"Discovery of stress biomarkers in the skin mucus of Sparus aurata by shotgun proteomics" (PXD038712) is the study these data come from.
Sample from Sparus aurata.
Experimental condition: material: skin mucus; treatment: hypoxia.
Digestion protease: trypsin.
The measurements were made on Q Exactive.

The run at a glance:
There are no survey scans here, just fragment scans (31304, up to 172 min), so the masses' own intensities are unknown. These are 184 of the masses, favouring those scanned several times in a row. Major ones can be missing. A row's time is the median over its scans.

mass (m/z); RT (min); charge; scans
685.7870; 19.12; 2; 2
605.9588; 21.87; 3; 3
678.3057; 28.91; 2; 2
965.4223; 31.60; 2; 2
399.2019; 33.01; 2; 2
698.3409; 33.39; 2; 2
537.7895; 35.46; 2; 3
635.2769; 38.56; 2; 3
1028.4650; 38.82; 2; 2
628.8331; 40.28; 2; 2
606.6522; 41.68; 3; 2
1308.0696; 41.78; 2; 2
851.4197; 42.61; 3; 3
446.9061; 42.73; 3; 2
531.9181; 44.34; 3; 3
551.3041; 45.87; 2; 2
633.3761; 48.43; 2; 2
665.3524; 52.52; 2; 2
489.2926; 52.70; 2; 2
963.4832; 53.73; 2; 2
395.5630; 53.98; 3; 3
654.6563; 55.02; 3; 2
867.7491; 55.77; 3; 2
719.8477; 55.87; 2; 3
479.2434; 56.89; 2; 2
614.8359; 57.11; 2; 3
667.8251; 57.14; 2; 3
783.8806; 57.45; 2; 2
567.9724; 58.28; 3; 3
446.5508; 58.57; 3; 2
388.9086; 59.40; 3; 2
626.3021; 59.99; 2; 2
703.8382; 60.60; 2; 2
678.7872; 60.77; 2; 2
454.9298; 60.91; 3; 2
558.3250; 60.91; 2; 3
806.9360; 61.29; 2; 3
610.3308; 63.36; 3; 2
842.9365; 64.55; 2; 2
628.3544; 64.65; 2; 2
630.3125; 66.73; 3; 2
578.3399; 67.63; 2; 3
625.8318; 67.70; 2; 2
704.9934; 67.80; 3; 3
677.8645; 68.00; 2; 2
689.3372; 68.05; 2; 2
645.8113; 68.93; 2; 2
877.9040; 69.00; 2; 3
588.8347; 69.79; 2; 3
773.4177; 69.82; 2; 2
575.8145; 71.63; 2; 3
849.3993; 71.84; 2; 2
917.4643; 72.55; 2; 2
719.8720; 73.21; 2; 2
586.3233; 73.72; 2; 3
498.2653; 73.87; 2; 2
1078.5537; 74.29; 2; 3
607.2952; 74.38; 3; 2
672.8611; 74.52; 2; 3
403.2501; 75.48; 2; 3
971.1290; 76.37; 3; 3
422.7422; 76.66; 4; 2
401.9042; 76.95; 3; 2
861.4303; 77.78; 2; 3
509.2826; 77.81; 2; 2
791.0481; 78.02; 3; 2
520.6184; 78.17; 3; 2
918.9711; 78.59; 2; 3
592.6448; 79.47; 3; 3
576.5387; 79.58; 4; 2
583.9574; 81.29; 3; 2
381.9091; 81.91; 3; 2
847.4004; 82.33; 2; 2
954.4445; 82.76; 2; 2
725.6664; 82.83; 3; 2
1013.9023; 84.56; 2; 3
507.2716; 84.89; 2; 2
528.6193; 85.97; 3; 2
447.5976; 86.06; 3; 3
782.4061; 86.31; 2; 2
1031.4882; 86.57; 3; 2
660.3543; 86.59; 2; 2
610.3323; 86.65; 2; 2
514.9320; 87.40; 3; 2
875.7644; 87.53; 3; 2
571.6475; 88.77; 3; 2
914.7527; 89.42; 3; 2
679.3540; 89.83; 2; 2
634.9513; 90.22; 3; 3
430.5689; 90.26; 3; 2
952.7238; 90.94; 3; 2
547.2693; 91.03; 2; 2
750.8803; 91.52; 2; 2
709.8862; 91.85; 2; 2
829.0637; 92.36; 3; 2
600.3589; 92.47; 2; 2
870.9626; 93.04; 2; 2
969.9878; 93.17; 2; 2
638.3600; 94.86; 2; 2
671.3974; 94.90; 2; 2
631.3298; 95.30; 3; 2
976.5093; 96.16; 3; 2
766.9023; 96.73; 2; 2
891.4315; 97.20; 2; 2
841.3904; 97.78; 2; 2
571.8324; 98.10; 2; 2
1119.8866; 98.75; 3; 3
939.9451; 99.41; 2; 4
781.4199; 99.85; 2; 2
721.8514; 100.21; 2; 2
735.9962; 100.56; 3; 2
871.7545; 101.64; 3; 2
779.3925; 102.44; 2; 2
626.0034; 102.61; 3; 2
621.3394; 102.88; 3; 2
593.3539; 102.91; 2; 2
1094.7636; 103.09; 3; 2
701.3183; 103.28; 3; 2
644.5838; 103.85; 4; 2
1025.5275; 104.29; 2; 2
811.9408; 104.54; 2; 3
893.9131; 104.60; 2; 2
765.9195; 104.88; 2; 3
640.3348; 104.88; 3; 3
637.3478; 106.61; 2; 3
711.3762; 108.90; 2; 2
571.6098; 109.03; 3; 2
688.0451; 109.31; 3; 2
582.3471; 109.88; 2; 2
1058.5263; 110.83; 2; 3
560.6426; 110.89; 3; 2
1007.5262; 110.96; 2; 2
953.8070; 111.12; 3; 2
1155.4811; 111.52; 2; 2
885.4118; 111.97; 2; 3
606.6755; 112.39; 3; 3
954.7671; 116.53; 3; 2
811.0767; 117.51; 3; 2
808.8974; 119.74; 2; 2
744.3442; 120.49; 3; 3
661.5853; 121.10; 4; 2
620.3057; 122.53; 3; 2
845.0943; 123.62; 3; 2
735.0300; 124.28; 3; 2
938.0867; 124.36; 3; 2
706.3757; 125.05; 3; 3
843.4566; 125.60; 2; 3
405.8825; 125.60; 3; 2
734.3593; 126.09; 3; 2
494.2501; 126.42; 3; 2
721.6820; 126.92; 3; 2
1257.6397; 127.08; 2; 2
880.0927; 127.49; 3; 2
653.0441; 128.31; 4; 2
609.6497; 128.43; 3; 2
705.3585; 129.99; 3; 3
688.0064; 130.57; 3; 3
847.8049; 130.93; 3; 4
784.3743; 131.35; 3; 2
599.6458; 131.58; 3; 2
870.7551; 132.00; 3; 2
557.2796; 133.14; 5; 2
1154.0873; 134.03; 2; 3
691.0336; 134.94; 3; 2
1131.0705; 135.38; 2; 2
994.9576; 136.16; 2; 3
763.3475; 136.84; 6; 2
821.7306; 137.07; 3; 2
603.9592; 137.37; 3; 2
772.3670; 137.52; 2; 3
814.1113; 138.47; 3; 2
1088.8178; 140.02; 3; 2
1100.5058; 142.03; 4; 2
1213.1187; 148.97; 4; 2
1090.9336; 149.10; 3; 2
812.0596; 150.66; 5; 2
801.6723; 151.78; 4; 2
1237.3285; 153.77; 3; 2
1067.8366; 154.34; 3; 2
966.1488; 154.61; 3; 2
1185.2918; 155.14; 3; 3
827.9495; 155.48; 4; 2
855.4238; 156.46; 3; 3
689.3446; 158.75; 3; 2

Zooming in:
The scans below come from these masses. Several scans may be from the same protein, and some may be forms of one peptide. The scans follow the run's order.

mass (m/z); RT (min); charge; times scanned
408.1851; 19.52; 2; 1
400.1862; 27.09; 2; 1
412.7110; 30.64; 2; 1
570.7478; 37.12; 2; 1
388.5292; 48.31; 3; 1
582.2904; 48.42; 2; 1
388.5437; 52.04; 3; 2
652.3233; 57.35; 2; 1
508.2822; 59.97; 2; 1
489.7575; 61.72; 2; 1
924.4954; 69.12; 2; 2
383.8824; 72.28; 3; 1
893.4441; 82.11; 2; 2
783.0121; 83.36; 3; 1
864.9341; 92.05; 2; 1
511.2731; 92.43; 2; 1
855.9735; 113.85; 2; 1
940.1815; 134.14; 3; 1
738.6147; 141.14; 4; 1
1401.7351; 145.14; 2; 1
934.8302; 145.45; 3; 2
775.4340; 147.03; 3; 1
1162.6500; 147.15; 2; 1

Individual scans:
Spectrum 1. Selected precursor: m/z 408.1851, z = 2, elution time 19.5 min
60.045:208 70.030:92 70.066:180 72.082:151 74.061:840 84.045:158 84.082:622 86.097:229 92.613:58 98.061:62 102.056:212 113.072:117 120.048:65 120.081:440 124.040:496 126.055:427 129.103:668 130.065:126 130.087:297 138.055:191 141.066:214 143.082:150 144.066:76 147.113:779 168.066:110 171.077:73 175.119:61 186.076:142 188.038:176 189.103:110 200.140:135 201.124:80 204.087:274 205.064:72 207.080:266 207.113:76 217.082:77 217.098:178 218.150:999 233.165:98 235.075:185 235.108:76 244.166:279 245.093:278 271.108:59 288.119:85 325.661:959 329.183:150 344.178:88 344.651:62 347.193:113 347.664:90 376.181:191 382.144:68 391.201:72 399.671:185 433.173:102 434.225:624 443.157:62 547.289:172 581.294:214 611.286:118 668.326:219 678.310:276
Interpreted peaks:
m/z 147.11: y1
m/z 218.15: y2
m/z 347.19: y3
m/z 434.23: y4
m/z 581.29: y5
m/z 668.33: y6
m/z 235.08: b2
m/z 382.14: b3
m/z 129.10: y1-H2O
m/z 130.09: y1-NH3
m/z 200.14: y2-H2O
m/z 201.12: y2-NH3
m/z 329.18: y3-H2O
m/z 325.66: y6-H2O^2+
m/z 171.08: b2-CH4SO
m/z 120.05: a1
m/z 207.08: a2
m/z 399.67: p-NH3^2+
m/z 288.12: internal-SEA
m/z 60.05: immonium S
m/z 84.05: immonium E-H2O
m/z 84.08: immonium K-NH3
m/z 102.06: immonium E
m/z 120.08: immonium F
Call: M[Oxidation]SFSEAK (near certain)

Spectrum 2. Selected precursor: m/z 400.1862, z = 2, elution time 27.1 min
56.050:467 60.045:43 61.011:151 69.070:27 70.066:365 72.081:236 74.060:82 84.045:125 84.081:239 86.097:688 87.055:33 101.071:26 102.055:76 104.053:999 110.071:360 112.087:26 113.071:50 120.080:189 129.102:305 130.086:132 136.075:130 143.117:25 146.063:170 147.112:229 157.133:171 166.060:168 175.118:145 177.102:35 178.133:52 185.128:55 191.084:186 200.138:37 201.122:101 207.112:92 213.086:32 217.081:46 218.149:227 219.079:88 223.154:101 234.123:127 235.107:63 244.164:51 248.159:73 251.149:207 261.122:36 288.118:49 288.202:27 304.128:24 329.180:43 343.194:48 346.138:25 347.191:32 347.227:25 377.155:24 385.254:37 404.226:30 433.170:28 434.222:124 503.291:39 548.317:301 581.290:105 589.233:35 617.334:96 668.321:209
Relative to scan 1, this peptide measures about 16.00 Da lighter. Recurring here: scan 1's y1, y2, y3, y4, y5 and y6. Shifted by that mass: that scan's b2 to 219.08.
Interpreted peaks:
m/z 147.11: y1
m/z 218.15: y2
m/z 347.19: y3
m/z 434.22: y4
m/z 581.29: y5
m/z 668.32: y6
m/z 219.08: b2
m/z 129.10: y1-H2O
m/z 130.09: y1-NH3
m/z 200.14: y2-H2O
m/z 201.12: y2-NH3
m/z 329.18: y3-H2O
m/z 191.08: a2
m/z 288.12: internal-SEA
m/z 60.05: immonium S
m/z 84.05: immonium E-H2O
m/z 84.08: immonium K-NH3
m/z 102.06: immonium E
m/z 104.05: immonium M
m/z 120.08: immonium F
Call: MSFSEAK (near certain)

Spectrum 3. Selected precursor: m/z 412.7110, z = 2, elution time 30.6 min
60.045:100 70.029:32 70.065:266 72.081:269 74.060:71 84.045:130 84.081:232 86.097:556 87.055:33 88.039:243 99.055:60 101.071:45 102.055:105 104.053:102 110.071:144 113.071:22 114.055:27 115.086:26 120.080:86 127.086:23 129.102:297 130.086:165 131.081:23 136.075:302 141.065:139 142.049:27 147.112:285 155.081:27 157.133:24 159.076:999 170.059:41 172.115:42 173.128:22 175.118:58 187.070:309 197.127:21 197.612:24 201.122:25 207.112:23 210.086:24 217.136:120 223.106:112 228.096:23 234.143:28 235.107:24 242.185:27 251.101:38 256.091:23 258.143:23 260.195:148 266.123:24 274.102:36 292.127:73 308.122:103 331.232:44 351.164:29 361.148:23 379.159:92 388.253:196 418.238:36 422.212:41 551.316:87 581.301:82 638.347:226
Interpreted peaks:
m/z 147.11: y1
m/z 260.20: y2
m/z 331.23: y3
m/z 388.25: y4
m/z 551.32: y5
m/z 638.35: y6
m/z 187.07: b2
m/z 274.10: b3
m/z 129.10: y1-H2O
m/z 130.09: y1-NH3
m/z 242.19: y2-H2O
m/z 256.09: b3-H2O
m/z 88.04: a1
m/z 159.08: a2
m/z 223.11: internal-SY-CO
m/z 251.10: internal-SY
m/z 292.13: internal-YGA
m/z 308.12: internal-SYG
m/z 379.16: internal-ASYG
m/z 60.05: immonium S
m/z 84.08: immonium K-NH3
m/z 86.10: immonium L/I
m/z 136.08: immonium Y
Call: DASYGALK (near certain)

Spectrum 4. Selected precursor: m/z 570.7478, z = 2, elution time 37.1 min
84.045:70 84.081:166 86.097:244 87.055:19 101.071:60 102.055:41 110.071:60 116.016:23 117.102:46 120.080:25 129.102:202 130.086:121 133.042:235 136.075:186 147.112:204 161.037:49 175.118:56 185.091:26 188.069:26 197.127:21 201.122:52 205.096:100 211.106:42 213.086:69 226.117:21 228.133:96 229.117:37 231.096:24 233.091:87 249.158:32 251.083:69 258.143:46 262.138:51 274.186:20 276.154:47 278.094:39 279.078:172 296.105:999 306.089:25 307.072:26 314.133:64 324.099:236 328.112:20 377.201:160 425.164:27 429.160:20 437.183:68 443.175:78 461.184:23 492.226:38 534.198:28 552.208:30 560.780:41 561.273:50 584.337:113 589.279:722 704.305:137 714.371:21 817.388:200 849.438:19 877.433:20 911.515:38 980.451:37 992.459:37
Interpreted peaks:
m/z 147.11: y1
m/z 276.15: y2
m/z 377.20: y3
m/z 492.23: y4
m/z 589.28: y5
m/z 704.31: y6
m/z 817.39: y7
m/z 980.45: y8
m/z 324.10: b2
m/z 437.18: b3
m/z 552.21: b4
m/z 129.10: y1-H2O
m/z 130.09: y1-NH3
m/z 258.14: y2-H2O
m/z 306.09: b2-H2O
m/z 534.20: b4-H2O
m/z 133.04: a1
m/z 296.11: a2
m/z 185.09: internal-DP-CO
m/z 201.12: internal-LD-CO
m/z 213.09: internal-DP
m/z 229.12: internal-LD
m/z 231.10: internal-TE
m/z 314.13: internal-PDT
m/z 328.11: internal-DPD
m/z 429.16: internal-DPDT
m/z 443.18: internal-PDTE
m/z 84.05: immonium E-H2O
m/z 84.08: immonium K-NH3
m/z 86.10: immonium L/I
m/z 102.06: immonium E
m/z 136.08: immonium Y
Call: C[Carbamidomethyl]YLDPDTEK (near certain)

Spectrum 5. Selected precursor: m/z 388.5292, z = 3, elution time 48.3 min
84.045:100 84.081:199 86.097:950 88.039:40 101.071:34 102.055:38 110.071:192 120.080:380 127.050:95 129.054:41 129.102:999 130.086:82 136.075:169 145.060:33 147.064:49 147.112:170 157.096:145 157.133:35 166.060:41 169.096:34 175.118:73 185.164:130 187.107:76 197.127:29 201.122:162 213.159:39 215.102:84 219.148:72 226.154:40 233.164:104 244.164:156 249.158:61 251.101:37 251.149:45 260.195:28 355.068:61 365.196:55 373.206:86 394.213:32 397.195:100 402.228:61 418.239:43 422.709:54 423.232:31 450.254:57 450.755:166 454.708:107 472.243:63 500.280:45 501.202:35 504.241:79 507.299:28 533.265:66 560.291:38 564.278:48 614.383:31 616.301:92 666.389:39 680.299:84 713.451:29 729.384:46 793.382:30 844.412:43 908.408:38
Interpreted peaks:
m/z 147.11: y1
m/z 418.24: y3
m/z 533.27: y4
m/z 680.30: y5
m/z 793.38: y6
m/z 397.20: y6^2+
m/z 908.41: y7
m/z 454.71: y7^2+
m/z 504.24: y8^2+
m/z 157.10: b2
m/z 130.09: y1-NH3
m/z 616.30: y5-CH4SO
m/z 729.38: y6-CH4SO
m/z 365.20: y6-CH4SO^2+
m/z 844.41: y7-CH4SO
m/z 422.71: y7-CH4SO^2+
m/z 472.24: y8-CH4SO^2+
m/z 129.10: a2
m/z 187.11: internal-VD-CO
m/z 215.10: internal-VD
m/z 84.08: immonium K-NH3
m/z 86.10: immonium L/I
m/z 88.04: immonium D
Call: GVVDIM[Oxidation]DRDK (near certain)

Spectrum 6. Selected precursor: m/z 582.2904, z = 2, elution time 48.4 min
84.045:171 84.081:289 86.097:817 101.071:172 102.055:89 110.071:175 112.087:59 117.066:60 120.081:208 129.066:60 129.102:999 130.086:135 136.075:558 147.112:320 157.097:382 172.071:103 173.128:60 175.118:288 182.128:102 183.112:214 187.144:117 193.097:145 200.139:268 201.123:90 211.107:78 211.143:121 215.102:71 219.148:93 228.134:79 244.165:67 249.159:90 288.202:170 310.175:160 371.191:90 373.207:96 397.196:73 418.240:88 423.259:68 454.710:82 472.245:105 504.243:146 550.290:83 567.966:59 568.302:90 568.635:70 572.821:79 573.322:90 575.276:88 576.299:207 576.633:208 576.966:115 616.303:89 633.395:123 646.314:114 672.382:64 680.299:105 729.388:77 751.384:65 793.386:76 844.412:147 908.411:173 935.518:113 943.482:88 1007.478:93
Same neutral mass as scan 5, in a different charge state and at about the same time. The peaks in common include scan 5's y1, y3, y5, y6, y6^2+, y7, y7^2+ and y8^2+.
Interpreted peaks:
m/z 147.11: y1
m/z 418.24: y3
m/z 680.30: y5
m/z 793.39: y6
m/z 397.20: y6^2+
m/z 908.41: y7
m/z 454.71: y7^2+
m/z 1007.48: y8
m/z 504.24: y8^2+
m/z 157.10: b2
m/z 371.19: b4
m/z 130.09: y1-NH3
m/z 616.30: y5-CH4SO
m/z 729.39: y6-CH4SO
m/z 844.41: y7-CH4SO
m/z 943.48: y8-CH4SO
m/z 472.25: y8-CH4SO^2+
m/z 129.10: a2
m/z 550.29: p-CH4SO^2+
m/z 84.08: immonium K-NH3
m/z 86.10: immonium L/I
m/z 112.09: immonium R-NH3
Call: GVVDIM[Oxidation]DRDK (near certain)

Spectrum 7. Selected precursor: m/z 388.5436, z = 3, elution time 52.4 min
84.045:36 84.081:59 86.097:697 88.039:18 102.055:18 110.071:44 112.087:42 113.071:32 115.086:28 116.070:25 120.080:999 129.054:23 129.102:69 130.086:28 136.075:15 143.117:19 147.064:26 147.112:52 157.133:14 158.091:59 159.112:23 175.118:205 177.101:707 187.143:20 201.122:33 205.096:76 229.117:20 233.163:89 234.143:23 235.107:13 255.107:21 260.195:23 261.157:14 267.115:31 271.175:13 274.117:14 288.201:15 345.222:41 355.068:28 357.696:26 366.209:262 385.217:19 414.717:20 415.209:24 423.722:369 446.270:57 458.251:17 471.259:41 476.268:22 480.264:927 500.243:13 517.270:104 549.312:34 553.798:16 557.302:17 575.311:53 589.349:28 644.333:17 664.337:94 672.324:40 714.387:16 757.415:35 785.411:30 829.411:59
Interpreted peaks:
m/z 175.12: y1
m/z 288.20: y2
m/z 345.22: y3
m/z 446.27: y4
m/z 575.31: y5
m/z 366.21: y6^2+
m/z 423.72: y7^2+
m/z 480.26: y8^2+
m/z 553.80: y9^2+
m/z 205.10: b2
m/z 158.09: y1-NH3
m/z 271.18: y2-NH3
m/z 557.30: y5-H2O
m/z 714.39: y6-NH3
m/z 357.70: y6-NH3^2+
m/z 829.41: y7-NH3
m/z 414.72: y7-H2O^2+
m/z 415.21: y7-NH3^2+
m/z 471.26: y8-H2O^2+
m/z 177.10: a2
m/z 201.12: internal-ID-CO
m/z 229.12: internal-ID
m/z 233.16: internal-FI-CO
m/z 261.16: internal-FI
m/z 385.22: internal-IDR
m/z 84.05: immonium E-H2O
m/z 86.10: immonium L/I
m/z 88.04: immonium D
m/z 102.06: immonium E
m/z 112.09: immonium R-NH3
m/z 120.08: immonium F
Call: GFIDRETGLR (near certain)

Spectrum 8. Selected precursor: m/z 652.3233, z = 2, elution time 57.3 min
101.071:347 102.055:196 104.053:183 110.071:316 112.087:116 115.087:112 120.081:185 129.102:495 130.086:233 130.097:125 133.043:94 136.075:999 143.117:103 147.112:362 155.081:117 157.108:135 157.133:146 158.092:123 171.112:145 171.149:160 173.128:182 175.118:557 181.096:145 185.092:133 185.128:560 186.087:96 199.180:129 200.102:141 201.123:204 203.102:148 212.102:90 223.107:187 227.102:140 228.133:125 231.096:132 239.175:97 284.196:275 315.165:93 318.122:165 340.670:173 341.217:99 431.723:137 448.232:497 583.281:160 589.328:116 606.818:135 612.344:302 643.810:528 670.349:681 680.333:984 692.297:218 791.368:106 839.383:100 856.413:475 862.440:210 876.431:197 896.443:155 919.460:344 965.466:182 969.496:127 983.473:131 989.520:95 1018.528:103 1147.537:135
Interpreted peaks:
m/z 175.12: y1
m/z 448.23: y3
m/z 692.30: y5
m/z 1147.54: y9
m/z 612.34: b5
m/z 856.41: b7
m/z 969.50: b8
m/z 157.11: y1-H2O
m/z 158.09: y1-NH3
m/z 318.12: y2-NH3
m/z 839.38: b7-NH3
m/z 643.81: p-NH3^2+
m/z 341.22: internal-NLL
m/z 102.06: immonium E
m/z 112.09: immonium R-NH3
m/z 133.04: immonium C(cam)
Call: RNLLDEDLC[Carbamidomethyl]R (near certain)

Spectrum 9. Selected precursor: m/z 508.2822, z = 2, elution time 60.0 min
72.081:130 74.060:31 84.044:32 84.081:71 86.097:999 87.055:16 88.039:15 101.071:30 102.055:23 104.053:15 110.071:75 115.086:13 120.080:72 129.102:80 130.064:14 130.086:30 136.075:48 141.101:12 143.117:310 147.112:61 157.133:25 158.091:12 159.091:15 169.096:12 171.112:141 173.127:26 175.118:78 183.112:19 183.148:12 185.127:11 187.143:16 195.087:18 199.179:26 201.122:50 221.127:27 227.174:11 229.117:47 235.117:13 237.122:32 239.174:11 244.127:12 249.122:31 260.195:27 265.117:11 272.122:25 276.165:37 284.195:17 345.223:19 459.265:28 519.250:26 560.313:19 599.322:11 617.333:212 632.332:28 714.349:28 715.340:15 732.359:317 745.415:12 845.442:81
Interpreted peaks:
m/z 175.12: y1
m/z 345.22: y3
m/z 459.27: y4
m/z 560.31: y5
m/z 617.33: y6
m/z 732.36: y7
m/z 845.44: y8
m/z 171.11: b2
m/z 284.20: b3
m/z 158.09: y1-NH3
m/z 599.32: y6-H2O
m/z 714.35: y7-H2O
m/z 143.12: a2
m/z 199.18: internal-LI-CO
m/z 201.12: internal-ID-CO
m/z 227.17: internal-LI
m/z 229.12: internal-ID
m/z 74.06: immonium T
m/z 86.10: immonium L/I
m/z 87.06: immonium N
m/z 88.04: immonium D
Call: GLIDGTNGLR (near certain)

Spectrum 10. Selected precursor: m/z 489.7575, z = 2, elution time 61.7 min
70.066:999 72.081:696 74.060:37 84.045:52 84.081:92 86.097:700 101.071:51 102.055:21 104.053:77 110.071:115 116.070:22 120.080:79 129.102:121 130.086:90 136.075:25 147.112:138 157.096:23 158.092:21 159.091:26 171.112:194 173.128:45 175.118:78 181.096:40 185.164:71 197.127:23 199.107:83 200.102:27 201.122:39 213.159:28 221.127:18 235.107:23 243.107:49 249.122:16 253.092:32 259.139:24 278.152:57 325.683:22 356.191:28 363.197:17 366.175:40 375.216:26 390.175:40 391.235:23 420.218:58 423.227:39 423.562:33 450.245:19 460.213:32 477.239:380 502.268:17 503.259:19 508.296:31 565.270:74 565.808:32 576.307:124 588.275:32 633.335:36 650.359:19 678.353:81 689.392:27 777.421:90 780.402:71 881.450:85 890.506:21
Interpreted peaks:
m/z 147.11: y1
m/z 278.15: y2
m/z 391.24: y3
m/z 633.34: y5
m/z 780.40: y6
m/z 881.45: y7
m/z 199.11: b2
m/z 460.21: b4
m/z 588.28: b5
m/z 129.10: y1-H2O
m/z 130.09: y1-NH3
m/z 502.27: y4-NH3
m/z 181.10: b2-H2O
m/z 171.11: a2
m/z 221.13: internal-TF-CO
m/z 243.11: internal-NQ
m/z 249.12: internal-TF
m/z 356.19: internal-NQL
m/z 390.18: internal-FNQ
m/z 503.26: internal-FNQL
m/z 70.07: immonium P
m/z 74.06: immonium T
m/z 84.05: immonium Q-NH3
m/z 84.08: immonium K-NH3
m/z 86.10: immonium L/I
m/z 101.07: immonium Q
m/z 104.05: immonium M
m/z 120.08: immonium F
Call: PTFNQLMK (near certain)

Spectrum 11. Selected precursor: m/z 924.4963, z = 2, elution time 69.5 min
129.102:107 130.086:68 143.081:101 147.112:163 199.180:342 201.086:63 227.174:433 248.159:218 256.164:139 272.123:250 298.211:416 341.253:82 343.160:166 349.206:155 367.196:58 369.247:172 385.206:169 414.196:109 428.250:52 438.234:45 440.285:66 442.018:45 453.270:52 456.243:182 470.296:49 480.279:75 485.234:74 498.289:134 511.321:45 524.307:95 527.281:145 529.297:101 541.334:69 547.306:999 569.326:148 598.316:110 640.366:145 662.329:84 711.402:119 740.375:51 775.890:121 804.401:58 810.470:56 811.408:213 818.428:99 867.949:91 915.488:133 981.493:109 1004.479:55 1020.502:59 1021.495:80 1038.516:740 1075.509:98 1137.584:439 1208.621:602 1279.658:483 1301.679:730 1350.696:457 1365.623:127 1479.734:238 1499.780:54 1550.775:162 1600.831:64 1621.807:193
Interpreted peaks:
m/z 147.11: y1
m/z 248.16: y2
m/z 349.21: y3
m/z 547.31: y5
m/z 662.33: y6
m/z 818.43: y7
m/z 981.49: y8
m/z 1038.52: y9
m/z 1137.58: y10
m/z 1208.62: y11
m/z 1279.66: y12
m/z 1350.70: y13
m/z 1479.73: y14
m/z 740.38: y14^2+
m/z 1550.78: y15
m/z 775.89: y15^2+
m/z 1621.81: y16
m/z 811.41: y16^2+
m/z 867.95: y17^2+
m/z 227.17: b2
m/z 298.21: b3
m/z 369.25: b4
m/z 498.29: b5
m/z 569.33: b6
m/z 640.37: b7
m/z 711.40: b8
m/z 810.47: b9
m/z 1301.68: b13
m/z 1499.78: b15
m/z 1600.83: b16
m/z 129.10: y1-H2O
m/z 130.09: y1-NH3
m/z 529.30: y5-H2O
m/z 1020.50: y9-H2O
m/z 1021.50: y9-NH3
m/z 480.28: b5-H2O
m/z 199.18: a2
m/z 341.25: a4
m/z 470.30: a5
m/z 541.33: a6
m/z 915.49: p-H2O^2+
m/z 143.08: internal-AA
m/z 201.09: internal-AE
m/z 256.16: internal-LAA
m/z 272.12: internal-AAE
m/z 343.16: internal-AAEA
m/z 385.21: internal-LAAE
Call: LLAAEAAAVGYRDPTTTK (near certain)

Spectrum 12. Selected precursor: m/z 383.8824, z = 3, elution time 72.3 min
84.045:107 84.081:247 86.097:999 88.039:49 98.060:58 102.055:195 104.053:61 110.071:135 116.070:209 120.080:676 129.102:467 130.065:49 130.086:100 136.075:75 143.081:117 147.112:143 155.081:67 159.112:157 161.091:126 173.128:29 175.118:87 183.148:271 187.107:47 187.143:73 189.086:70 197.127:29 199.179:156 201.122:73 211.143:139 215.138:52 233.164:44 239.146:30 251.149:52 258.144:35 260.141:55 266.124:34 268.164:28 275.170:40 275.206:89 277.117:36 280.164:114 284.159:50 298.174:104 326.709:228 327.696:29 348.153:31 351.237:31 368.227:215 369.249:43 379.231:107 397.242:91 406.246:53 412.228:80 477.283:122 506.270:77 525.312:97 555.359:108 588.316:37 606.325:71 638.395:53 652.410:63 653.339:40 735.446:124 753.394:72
Interpreted peaks:
m/z 147.11: y1
m/z 275.21: y2
m/z 406.25: y3
m/z 477.28: y4
m/z 239.15: y4^2+
m/z 606.33: y5
m/z 753.39: y6
m/z 211.14: b2
m/z 298.17: b3
m/z 397.24: b4
m/z 129.10: y1-H2O
m/z 130.09: y1-NH3
m/z 588.32: y5-H2O
m/z 280.16: b3-H2O
m/z 379.23: b4-H2O
m/z 183.15: a2
m/z 369.25: a4
m/z 159.11: internal-SV-CO
m/z 173.13: internal-LS-CO
m/z 187.11: internal-SV
m/z 201.12: internal-LS
m/z 260.14: internal-MK
m/z 277.12: internal-FE
m/z 348.15: internal-FEA
m/z 84.05: immonium E-H2O
m/z 84.08: immonium K-NH3
m/z 86.10: immonium L/I
m/z 102.06: immonium E
m/z 104.05: immonium M
m/z 120.08: immonium F
Call: PLSVFEAMKK (near certain)

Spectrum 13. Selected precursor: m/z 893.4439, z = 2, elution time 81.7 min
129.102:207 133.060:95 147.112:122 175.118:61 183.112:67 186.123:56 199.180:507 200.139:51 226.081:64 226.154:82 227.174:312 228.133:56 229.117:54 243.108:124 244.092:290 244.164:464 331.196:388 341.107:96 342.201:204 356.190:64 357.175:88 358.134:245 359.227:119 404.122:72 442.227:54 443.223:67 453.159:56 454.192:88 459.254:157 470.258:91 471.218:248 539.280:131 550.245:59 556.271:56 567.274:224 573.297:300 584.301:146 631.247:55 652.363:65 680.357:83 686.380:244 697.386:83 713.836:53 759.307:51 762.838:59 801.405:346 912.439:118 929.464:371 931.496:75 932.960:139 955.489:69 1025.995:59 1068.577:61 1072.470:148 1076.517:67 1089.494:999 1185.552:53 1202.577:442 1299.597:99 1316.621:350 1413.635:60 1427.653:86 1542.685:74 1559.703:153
Interpreted peaks:
m/z 147.11: y1
m/z 244.16: y2
m/z 331.20: y3
m/z 459.25: y4
m/z 573.30: y5
m/z 686.38: y6
m/z 801.41: y7
m/z 929.46: y8
m/z 1089.49: y9
m/z 1202.58: y10
m/z 1316.62: y11
m/z 1559.70: y13
m/z 227.17: b2
m/z 342.20: b3
m/z 470.26: b4
m/z 584.30: b5
m/z 697.39: b6
m/z 129.10: y1-H2O
m/z 226.15: y2-H2O
m/z 442.23: y4-NH3
m/z 556.27: y5-NH3
m/z 912.44: y8-NH3
m/z 1072.47: y9-NH3
m/z 1185.55: y10-NH3
m/z 1299.60: y11-NH3
m/z 1427.65: y12-NH3
m/z 713.84: y12-H2O^2+
m/z 1542.69: y13-NH3
m/z 567.27: b5-NH3
m/z 680.36: b6-NH3
m/z 199.18: a2
m/z 200.14: internal-NL-CO
m/z 228.13: internal-NL
m/z 229.12: internal-LD
m/z 243.11: internal-QN
m/z 244.09: internal-DQ
m/z 356.19: internal-QNL
m/z 357.18: internal-LDQ
m/z 358.13: internal-DQN
m/z 404.12: internal-C[Carbamidomethyl]QD
m/z 443.22: internal-LNQS
m/z 471.22: internal-LDQN
Call: LLDQNLC[Carbamidomethyl]QDLNQSPK (near certain)

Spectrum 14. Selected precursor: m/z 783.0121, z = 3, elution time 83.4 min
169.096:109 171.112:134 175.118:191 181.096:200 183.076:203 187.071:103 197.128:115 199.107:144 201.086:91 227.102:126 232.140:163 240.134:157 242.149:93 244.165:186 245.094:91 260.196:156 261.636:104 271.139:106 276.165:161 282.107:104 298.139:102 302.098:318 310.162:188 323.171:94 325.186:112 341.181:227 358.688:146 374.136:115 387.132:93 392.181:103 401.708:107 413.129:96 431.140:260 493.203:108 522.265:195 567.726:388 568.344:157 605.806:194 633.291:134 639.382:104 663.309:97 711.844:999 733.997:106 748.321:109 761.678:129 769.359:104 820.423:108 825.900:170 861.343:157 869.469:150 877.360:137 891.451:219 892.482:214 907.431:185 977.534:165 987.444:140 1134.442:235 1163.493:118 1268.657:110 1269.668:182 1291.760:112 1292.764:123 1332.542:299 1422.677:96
Interpreted peaks:
m/z 260.20: y2
m/z 276.17: y5^2+
m/z 605.81: y11^2+
m/z 1422.68: y13
m/z 711.84: y13^2+
m/z 769.36: y14^2+
m/z 825.90: y15^2+
m/z 907.43: y16^2+
m/z 987.44: y17^2+
m/z 734.00: y19^3+
m/z 245.09: b2
m/z 374.14: b3
m/z 181.10: b2-CH4SO
m/z 861.34: b7-CH4SO
m/z 761.68: p-CH4SO^3+
m/z 242.15: internal-GAL
m/z 387.13: internal-PEC[Carbamidomethyl]
m/z 392.18: internal-YLD
Call: M[Oxidation]PEC[Carbamidomethyl]YLDPDTERDASYGALK (near certain)

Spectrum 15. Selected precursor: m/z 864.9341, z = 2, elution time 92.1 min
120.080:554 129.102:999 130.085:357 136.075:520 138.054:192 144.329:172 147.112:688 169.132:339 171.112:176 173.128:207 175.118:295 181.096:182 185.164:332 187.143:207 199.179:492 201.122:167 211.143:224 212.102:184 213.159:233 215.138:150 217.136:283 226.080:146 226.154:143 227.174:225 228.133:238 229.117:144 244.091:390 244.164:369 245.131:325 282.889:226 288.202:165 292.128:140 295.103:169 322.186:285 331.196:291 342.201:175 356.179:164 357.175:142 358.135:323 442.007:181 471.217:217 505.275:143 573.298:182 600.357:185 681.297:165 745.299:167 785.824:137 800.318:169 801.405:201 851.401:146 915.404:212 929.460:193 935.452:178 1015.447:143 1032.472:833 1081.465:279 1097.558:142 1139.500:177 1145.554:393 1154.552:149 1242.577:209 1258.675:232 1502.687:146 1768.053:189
Compared with scan 13, this peptide measures about 57.02 Da lighter. Recurring here: scan 13's b2, b3, y1, y2, y3, y5, y7 and y8. Shifted by that mass: that scan's y9 to 1032.47, y10 to 1145.55, y13 to 1502.69.
Interpreted peaks:
m/z 147.11: y1
m/z 244.16: y2
m/z 331.20: y3
m/z 573.30: y5
m/z 801.41: y7
m/z 929.46: y8
m/z 1032.47: y9
m/z 1145.55: y10
m/z 1502.69: y13
m/z 227.17: b2
m/z 342.20: b3
m/z 129.10: y1-H2O
m/z 130.09: y1-NH3
m/z 226.15: y2-H2O
m/z 1015.45: y9-NH3
m/z 1242.58: y11-NH3
m/z 199.18: a2
m/z 357.18: internal-LDQ
m/z 358.14: internal-DQN
m/z 471.22: internal-LDQN
Call: LLDQNLCQDLNQSPK (near certain)

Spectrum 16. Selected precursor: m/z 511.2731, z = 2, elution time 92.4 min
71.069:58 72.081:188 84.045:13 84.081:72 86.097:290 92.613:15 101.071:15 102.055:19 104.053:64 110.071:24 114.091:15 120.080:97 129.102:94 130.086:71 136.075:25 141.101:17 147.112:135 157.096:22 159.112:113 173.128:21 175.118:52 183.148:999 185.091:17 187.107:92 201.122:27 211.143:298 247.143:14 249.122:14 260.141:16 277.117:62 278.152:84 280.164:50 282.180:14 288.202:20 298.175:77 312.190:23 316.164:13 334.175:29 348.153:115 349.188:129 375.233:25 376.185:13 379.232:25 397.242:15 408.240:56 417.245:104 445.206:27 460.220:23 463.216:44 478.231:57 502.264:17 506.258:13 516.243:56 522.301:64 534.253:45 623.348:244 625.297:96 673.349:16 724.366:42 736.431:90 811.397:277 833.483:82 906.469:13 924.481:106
Against scan 12, this peptide measures about 128.09 Da lighter. Shared peaks include that scan's b2, b3, b4 and y1. Shifted by that mass: that scan's y3 to 278.15 (y2 here), y4 to 349.19 (y3 here), y5 to 478.23 (y4 here), y6 to 625.30 (y5 here).
Interpreted peaks:
m/z 147.11: y1
m/z 278.15: y2
m/z 349.19: y3
m/z 478.23: y4
m/z 625.30: y5
m/z 724.37: y6
m/z 811.40: y7
m/z 924.48: y8
m/z 211.14: b2
m/z 298.18: b3
m/z 397.24: b4
m/z 673.35: b6
m/z 129.10: y1-H2O
m/z 130.09: y1-NH3
m/z 260.14: y2-H2O
m/z 460.22: y4-H2O
m/z 906.47: y8-H2O
m/z 280.16: b3-H2O
m/z 379.23: b4-H2O
m/z 183.15: a2
m/z 502.26: p-H2O^2+
m/z 159.11: internal-SV-CO
m/z 173.13: internal-LS-CO
m/z 187.11: internal-SV
m/z 201.12: internal-LS
m/z 247.14: internal-VF
m/z 249.12: internal-FE-CO
m/z 277.12: internal-FE
m/z 316.16: internal-SVF-H2O
m/z 334.18: internal-SVF
m/z 348.15: internal-FEA
m/z 376.19: internal-VFE
m/z 463.22: internal-SVFE
m/z 72.08: immonium V
m/z 84.05: immonium E-H2O
m/z 84.08: immonium K-NH3
m/z 86.10: immonium L/I
m/z 102.06: immonium E
m/z 104.05: immonium M
m/z 120.08: immonium F
Call: PLSVFEAMK (near certain)

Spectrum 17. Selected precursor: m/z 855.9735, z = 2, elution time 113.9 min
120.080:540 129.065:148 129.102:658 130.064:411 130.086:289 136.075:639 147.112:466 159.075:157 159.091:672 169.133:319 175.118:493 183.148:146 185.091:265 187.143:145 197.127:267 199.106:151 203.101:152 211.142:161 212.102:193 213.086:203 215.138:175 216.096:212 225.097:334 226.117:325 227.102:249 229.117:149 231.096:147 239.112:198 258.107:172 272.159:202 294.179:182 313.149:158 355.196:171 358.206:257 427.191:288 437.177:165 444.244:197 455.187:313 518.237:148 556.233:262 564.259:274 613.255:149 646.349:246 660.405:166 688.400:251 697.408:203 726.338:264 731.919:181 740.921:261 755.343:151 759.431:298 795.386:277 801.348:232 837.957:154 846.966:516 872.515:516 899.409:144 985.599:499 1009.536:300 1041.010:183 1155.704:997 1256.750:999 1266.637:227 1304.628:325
Interpreted peaks:
m/z 175.12: y1
m/z 646.35: y5
m/z 759.43: y6
m/z 872.52: y7
m/z 985.60: y8
m/z 1155.70: y10
m/z 1256.75: y11
m/z 697.41: y12^2+
m/z 740.92: y13^2+
m/z 231.10: b2
m/z 455.19: b4
m/z 556.23: b5
m/z 613.26: b6
m/z 726.34: b7
m/z 688.40: y12-H2O^2+
m/z 731.92: y13-H2O^2+
m/z 213.09: b2-H2O
m/z 437.18: b4-H2O
m/z 203.10: a2
m/z 427.19: a4
m/z 846.97: p-H2O^2+
m/z 272.16: internal-TGL
Call: TESHTGLILLQITER (near certain)

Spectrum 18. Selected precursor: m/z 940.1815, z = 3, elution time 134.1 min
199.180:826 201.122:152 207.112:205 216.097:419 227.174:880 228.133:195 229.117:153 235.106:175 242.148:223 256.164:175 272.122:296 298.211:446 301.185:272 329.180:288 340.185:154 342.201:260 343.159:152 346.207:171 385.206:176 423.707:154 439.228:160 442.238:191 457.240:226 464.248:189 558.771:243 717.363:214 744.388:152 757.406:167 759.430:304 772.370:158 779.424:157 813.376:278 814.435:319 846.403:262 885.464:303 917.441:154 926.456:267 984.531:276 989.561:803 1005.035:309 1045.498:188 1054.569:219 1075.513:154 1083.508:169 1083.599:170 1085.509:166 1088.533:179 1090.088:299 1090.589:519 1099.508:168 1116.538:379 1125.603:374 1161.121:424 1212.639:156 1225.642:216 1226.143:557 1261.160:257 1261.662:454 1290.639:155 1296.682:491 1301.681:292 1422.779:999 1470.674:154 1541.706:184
Compared with scan 11, the neutral mass is about 970.54 Da heavier. The peaks in common include that scan's b2, b3 and b13. Moved by the same mass, divided by the ion's charge: scan 11's y14^2+ to 1225.64 (y23^2+ here), y15^2+ to 1261.16 (y24^2+ here), y16^2+ to 1296.68 (y25^2+ here).
Interpreted peaks:
m/z 779.42: y7
m/z 989.56: y9
m/z 759.43: y14^2+
m/z 1005.04: y18^2+
m/z 1054.57: y19^2+
m/z 1090.09: y20^2+
m/z 1125.60: y21^2+
m/z 1161.12: y22^2+
m/z 1225.64: y23^2+
m/z 1261.16: y24^2+
m/z 1296.68: y25^2+
m/z 227.17: b2
m/z 298.21: b3
m/z 1301.68: b13
m/z 199.18: a2
m/z 228.13: internal-AVG
m/z 242.15: internal-AAV
m/z 256.16: internal-LAA
m/z 272.12: internal-AAE
m/z 343.16: internal-AAEA
m/z 385.21: internal-LAAE
m/z 1090.59: y20^2+ isotope
m/z 1226.14: y23^2+ isotope
m/z 1261.66: y24^2+ isotope
Call: LLAAEAAAVGYRDPTTTKPLSVFEAVK (very likely)
Probably co-isolated: RAVDFQEAQAYADDNSLLFMETSAK (3+), giving b4 442.24, b6 717.36, y7 813.38, b7 846.40, b8 917.44, y8 926.46, b9 1045.50, b10 1116.54, y13 1470.67, y14 1541.71

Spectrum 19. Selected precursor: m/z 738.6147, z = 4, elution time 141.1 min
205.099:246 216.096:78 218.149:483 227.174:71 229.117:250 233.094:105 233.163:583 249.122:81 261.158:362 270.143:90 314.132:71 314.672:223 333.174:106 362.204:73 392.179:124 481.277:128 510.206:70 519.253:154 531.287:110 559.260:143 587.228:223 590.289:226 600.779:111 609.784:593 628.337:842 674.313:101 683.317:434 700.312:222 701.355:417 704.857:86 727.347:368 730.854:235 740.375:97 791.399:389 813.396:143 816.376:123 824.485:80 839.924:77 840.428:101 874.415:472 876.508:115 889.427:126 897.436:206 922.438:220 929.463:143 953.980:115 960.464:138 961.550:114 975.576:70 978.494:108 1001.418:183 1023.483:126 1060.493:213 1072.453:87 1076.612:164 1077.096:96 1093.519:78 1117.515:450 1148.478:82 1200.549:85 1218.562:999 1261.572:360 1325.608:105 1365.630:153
Interpreted peaks:
m/z 701.36: y6
m/z 816.38: y7
m/z 929.46: y8
m/z 704.86: y13^2+
m/z 740.38: y14^2+
m/z 839.92: y16^2+
m/z 897.44: y17^2+
m/z 953.98: y18^2+
m/z 233.09: b2
m/z 205.10: a2
m/z 840.43: y16^2+ isotope
Call: TMPTDSADLLLDAQAATGHIIDPTNNQK (very likely)

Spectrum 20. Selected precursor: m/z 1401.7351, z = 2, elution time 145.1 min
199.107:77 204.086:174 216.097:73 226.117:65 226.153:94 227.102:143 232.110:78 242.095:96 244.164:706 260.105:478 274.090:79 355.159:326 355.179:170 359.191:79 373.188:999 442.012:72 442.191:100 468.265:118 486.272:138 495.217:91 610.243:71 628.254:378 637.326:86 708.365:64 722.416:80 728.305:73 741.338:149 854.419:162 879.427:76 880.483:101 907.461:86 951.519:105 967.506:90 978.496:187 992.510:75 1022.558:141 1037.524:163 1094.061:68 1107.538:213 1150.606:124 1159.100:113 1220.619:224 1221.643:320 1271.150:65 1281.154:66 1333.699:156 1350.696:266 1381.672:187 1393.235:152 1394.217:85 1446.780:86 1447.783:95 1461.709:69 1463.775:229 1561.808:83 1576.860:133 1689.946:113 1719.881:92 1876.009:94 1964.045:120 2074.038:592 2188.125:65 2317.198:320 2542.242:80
Interpreted peaks:
m/z 244.16: y2
m/z 359.19: y3
m/z 722.42: y6
m/z 880.48: y8
m/z 951.52: y9
m/z 1022.56: y10
m/z 1150.61: y11
m/z 1221.64: y12
m/z 1350.70: y13
m/z 1463.78: y14
m/z 1576.86: y15
m/z 1689.95: y16
m/z 1876.01: y18
m/z 2317.20: y22
m/z 1159.10: y22^2+
m/z 260.11: b2
m/z 373.19: b3
m/z 486.27: b4
m/z 226.15: y2-H2O
m/z 242.10: b2-H2O
m/z 355.18: b3-H2O
m/z 468.27: b4-H2O
m/z 1271.15: b24-H2O^2+
m/z 232.11: a2
m/z 199.11: internal-PE-CO
m/z 216.10: internal-QS
m/z 227.10: internal-PE
m/z 355.16: internal-PEQ
m/z 442.19: internal-PEQS
m/z 628.25: internal-PEQSAD
Call: QMLLPEQSADLLLEAQAATGHIIDPK (near certain)

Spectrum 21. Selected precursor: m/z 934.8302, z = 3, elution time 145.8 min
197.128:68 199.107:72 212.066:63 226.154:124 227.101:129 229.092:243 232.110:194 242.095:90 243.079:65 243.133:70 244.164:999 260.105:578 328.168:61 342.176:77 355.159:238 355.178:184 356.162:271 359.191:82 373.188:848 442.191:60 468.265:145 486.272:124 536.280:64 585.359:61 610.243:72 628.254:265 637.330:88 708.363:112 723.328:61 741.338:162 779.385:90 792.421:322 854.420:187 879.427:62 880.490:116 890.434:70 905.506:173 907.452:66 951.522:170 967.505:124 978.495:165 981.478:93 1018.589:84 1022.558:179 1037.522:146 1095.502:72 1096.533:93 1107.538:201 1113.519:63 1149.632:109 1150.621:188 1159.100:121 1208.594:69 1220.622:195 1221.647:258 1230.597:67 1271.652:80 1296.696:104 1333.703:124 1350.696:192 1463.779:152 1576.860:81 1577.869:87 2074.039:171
The same neutral mass as scan 20, at another charge. Recurring here: that scan's y9, y10, y11, y12, y13, y14, y15 and y22^2+.
Interpreted peaks:
m/z 244.16: y2
m/z 359.19: y3
m/z 585.36: y5
m/z 880.49: y8
m/z 951.52: y9
m/z 1022.56: y10
m/z 1150.62: y11
m/z 1221.65: y12
m/z 1350.70: y13
m/z 1463.78: y14
m/z 1576.86: y15
m/z 1159.10: y22^2+
m/z 260.11: b2
m/z 373.19: b3
m/z 486.27: b4
m/z 1113.52: b10
m/z 226.15: y2-H2O
m/z 242.10: b2-H2O
m/z 243.08: b2-NH3
m/z 355.18: b3-H2O
m/z 356.16: b3-NH3
m/z 468.27: b4-H2O
m/z 1095.50: b10-H2O
m/z 1208.59: b11-H2O
m/z 1271.65: b24-NH3^2+
m/z 232.11: a2
m/z 199.11: internal-PE-CO
m/z 227.10: internal-PE
m/z 243.13: internal-LE
m/z 342.18: internal-AQAA
m/z 355.16: internal-PEQ
m/z 442.19: internal-PEQS
m/z 628.25: internal-PEQSAD
m/z 1577.87: y15 isotope
Call: QMLLPEQSADLLLEAQAATGHIIDPK (near certain)

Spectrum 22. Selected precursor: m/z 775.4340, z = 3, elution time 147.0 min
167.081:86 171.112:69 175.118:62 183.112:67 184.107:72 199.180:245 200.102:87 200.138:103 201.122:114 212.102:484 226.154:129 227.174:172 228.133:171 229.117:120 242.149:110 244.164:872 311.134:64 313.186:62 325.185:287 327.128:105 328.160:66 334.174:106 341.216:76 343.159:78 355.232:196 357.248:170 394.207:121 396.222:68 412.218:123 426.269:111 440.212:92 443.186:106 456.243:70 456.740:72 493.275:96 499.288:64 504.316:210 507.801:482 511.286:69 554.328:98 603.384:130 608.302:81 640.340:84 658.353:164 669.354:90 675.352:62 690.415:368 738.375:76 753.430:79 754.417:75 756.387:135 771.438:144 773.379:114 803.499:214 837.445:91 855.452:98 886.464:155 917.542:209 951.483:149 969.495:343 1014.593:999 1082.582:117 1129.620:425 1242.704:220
Interpreted peaks:
m/z 244.16: y2
m/z 357.25: y3
m/z 504.32: y4
m/z 603.38: y5
m/z 690.42: y6
m/z 803.50: y7
m/z 917.54: y8
m/z 1014.59: y9
m/z 507.80: y9^2+
m/z 1129.62: y10
m/z 1242.70: y11
m/z 227.17: b2
m/z 355.23: b3
m/z 426.27: b4
m/z 554.33: b5
m/z 669.35: b6
m/z 756.39: b7
m/z 855.45: b8
m/z 969.50: b10
m/z 1082.58: b11
m/z 226.15: y2-H2O
m/z 499.29: y9-NH3^2+
m/z 738.38: b7-H2O
m/z 837.45: b8-H2O
m/z 951.48: b10-H2O
m/z 199.18: a2
m/z 171.11: internal-GI
m/z 183.11: internal-LS-H2O
m/z 184.11: internal-PN-CO
m/z 200.10: internal-QA
m/z 200.14: internal-NL-CO
m/z 201.12: internal-LS
m/z 212.10: internal-PN
m/z 228.13: internal-NL
m/z 229.12: internal-LD
m/z 242.15: internal-LQ
m/z 313.19: internal-LQA
m/z 325.19: internal-PNL
m/z 327.13: internal-DPN
m/z 328.16: internal-QAQ
m/z 334.17: internal-SVF
m/z 341.22: internal-GGIL
m/z 412.22: internal-PNLS
m/z 440.21: internal-LDPN
m/z 443.19: internal-QAQD
m/z 511.29: internal-PNLSV
m/z 658.35: internal-PNLSVF
Call: LLQAQDSVGGILDPNLSVFLPK (near certain)

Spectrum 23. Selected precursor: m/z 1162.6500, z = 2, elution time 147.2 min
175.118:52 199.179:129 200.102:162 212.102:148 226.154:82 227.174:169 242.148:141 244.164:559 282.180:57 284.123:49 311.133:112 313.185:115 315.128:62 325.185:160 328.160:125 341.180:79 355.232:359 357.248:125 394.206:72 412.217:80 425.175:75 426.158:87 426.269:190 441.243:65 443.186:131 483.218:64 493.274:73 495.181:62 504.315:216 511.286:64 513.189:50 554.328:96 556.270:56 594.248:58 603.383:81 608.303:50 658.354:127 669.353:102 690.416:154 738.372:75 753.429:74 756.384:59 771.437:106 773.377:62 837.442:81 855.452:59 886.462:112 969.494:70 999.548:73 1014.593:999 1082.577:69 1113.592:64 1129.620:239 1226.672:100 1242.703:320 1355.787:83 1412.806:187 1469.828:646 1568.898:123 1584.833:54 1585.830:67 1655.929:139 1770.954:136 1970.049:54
The same neutral mass as scan 22, at another charge and at about the same time. Shared peaks include scan 22's y2, y3, y4, y5, y6, y9, y10 and y11.
Interpreted peaks:
m/z 244.16: y2
m/z 357.25: y3
m/z 504.32: y4
m/z 603.38: y5
m/z 690.42: y6
m/z 1014.59: y9
m/z 1129.62: y10
m/z 1242.70: y11
m/z 1355.79: y12
m/z 1412.81: y13
m/z 1469.83: y14
m/z 1568.90: y15
m/z 1655.93: y16
m/z 1770.95: y17
m/z 1970.05: y19
m/z 227.17: b2
m/z 355.23: b3
m/z 426.27: b4
m/z 554.33: b5
m/z 669.35: b6
m/z 756.38: b7
m/z 855.45: b8
m/z 969.49: b10
m/z 1082.58: b11
m/z 226.15: y2-H2O
m/z 738.37: b7-H2O
m/z 837.44: b8-H2O
m/z 199.18: a2
m/z 200.10: internal-QA
m/z 212.10: internal-PN
m/z 242.15: internal-LQ
m/z 313.19: internal-LQA
m/z 315.13: internal-AQD
m/z 325.19: internal-PNL
m/z 328.16: internal-QAQ
m/z 412.22: internal-PNLS
m/z 441.24: internal-LQAQ
m/z 443.19: internal-QAQD
m/z 511.29: internal-PNLSV
m/z 658.35: internal-PNLSVF
Call: LLQAQDSVGGILDPNLSVFLPK (near certain)

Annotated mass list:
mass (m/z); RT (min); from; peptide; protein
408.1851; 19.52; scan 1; M[Oxidation]SFSEAK; Desmoplakin b (A0A671W225)
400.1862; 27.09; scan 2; MSFSEAK; Desmoplakin b (A0A671W225)
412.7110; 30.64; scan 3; DASYGALK; Desmoplakin b (A0A671W225)
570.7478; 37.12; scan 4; C[Carbamidomethyl]YLDPDTEK; Desmoplakin b (A0A671W225)
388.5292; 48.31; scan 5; GVVDIM[Oxidation]DRDK; Desmoplakin b (A0A671W225)
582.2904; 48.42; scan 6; GVVDIM[Oxidation]DRDK; Desmoplakin b (A0A671W225)
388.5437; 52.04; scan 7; GFIDRETGLR; Desmoplakin b (A0A671W225)
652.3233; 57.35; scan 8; RNLLDEDLC[Carbamidomethyl]R; Desmoplakin b (A0A671W225)
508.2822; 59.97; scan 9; GLIDGTNGLR; Desmoplakin b (A0A671W225)
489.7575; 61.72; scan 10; PTFNQLMK; Desmoplakin b (A0A671W225)
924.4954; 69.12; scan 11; LLAAEAAAVGYRDPTTTK; Desmoplakin b (A0A671W225)
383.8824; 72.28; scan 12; PLSVFEAMKK; Desmoplakin b (A0A671W225)
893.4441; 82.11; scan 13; LLDQNLC[Carbamidomethyl]QDLNQSPK; Desmoplakin b (A0A671W225)
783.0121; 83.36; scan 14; M[Oxidation]PEC[Carbamidomethyl]YLDPDTERDASYGALK; Desmoplakin b (A0A671W225)
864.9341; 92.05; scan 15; LLDQNLCQDLNQSPK; Desmoplakin b (A0A671W225)
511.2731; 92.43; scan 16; PLSVFEAMK; Desmoplakin b (A0A671W225)
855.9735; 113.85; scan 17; TESHTGLILLQITER; Desmoplakin b (A0A671W225)
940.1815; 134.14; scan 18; LLAAEAAAVGYRDPTTTKPLSVFEAVK; Desmoplakin b (A0A671W225)
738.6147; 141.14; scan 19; TMPTDSADLLLDAQAATGHIIDPTNNQK; Desmoplakin b (A0A671W225)
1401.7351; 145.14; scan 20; QMLLPEQSADLLLEAQAATGHIIDPK; Desmoplakin b (A0A671W225)
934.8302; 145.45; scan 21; QMLLPEQSADLLLEAQAATGHIIDPK; Desmoplakin b (A0A671W225)
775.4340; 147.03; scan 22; LLQAQDSVGGILDPNLSVFLPK; Desmoplakin b (A0A671W225)
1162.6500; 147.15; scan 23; LLQAQDSVGGILDPNLSVFLPK; Desmoplakin b (A0A671W225)

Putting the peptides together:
- Scans 1, 2, 3, 4, 5, 6, 7, 8, 9, 10, 11, 12, 13, 14, 15, 16, 17, 18, 19, 20, 21, 22 and 23: 18 peptides of Desmoplakin b (LOC115591463, A0A671W225). These scans cover residues 1809-1818, 1857-1878, 1886-1900, 2080-2099, 2144-2152, 2208-2215, 2248-2254, 2258-2285, 2305-2331, 2333-2342, 2370-2379, 2384-2403, 2408-2422 and 2499-2524 of its 4676 residues.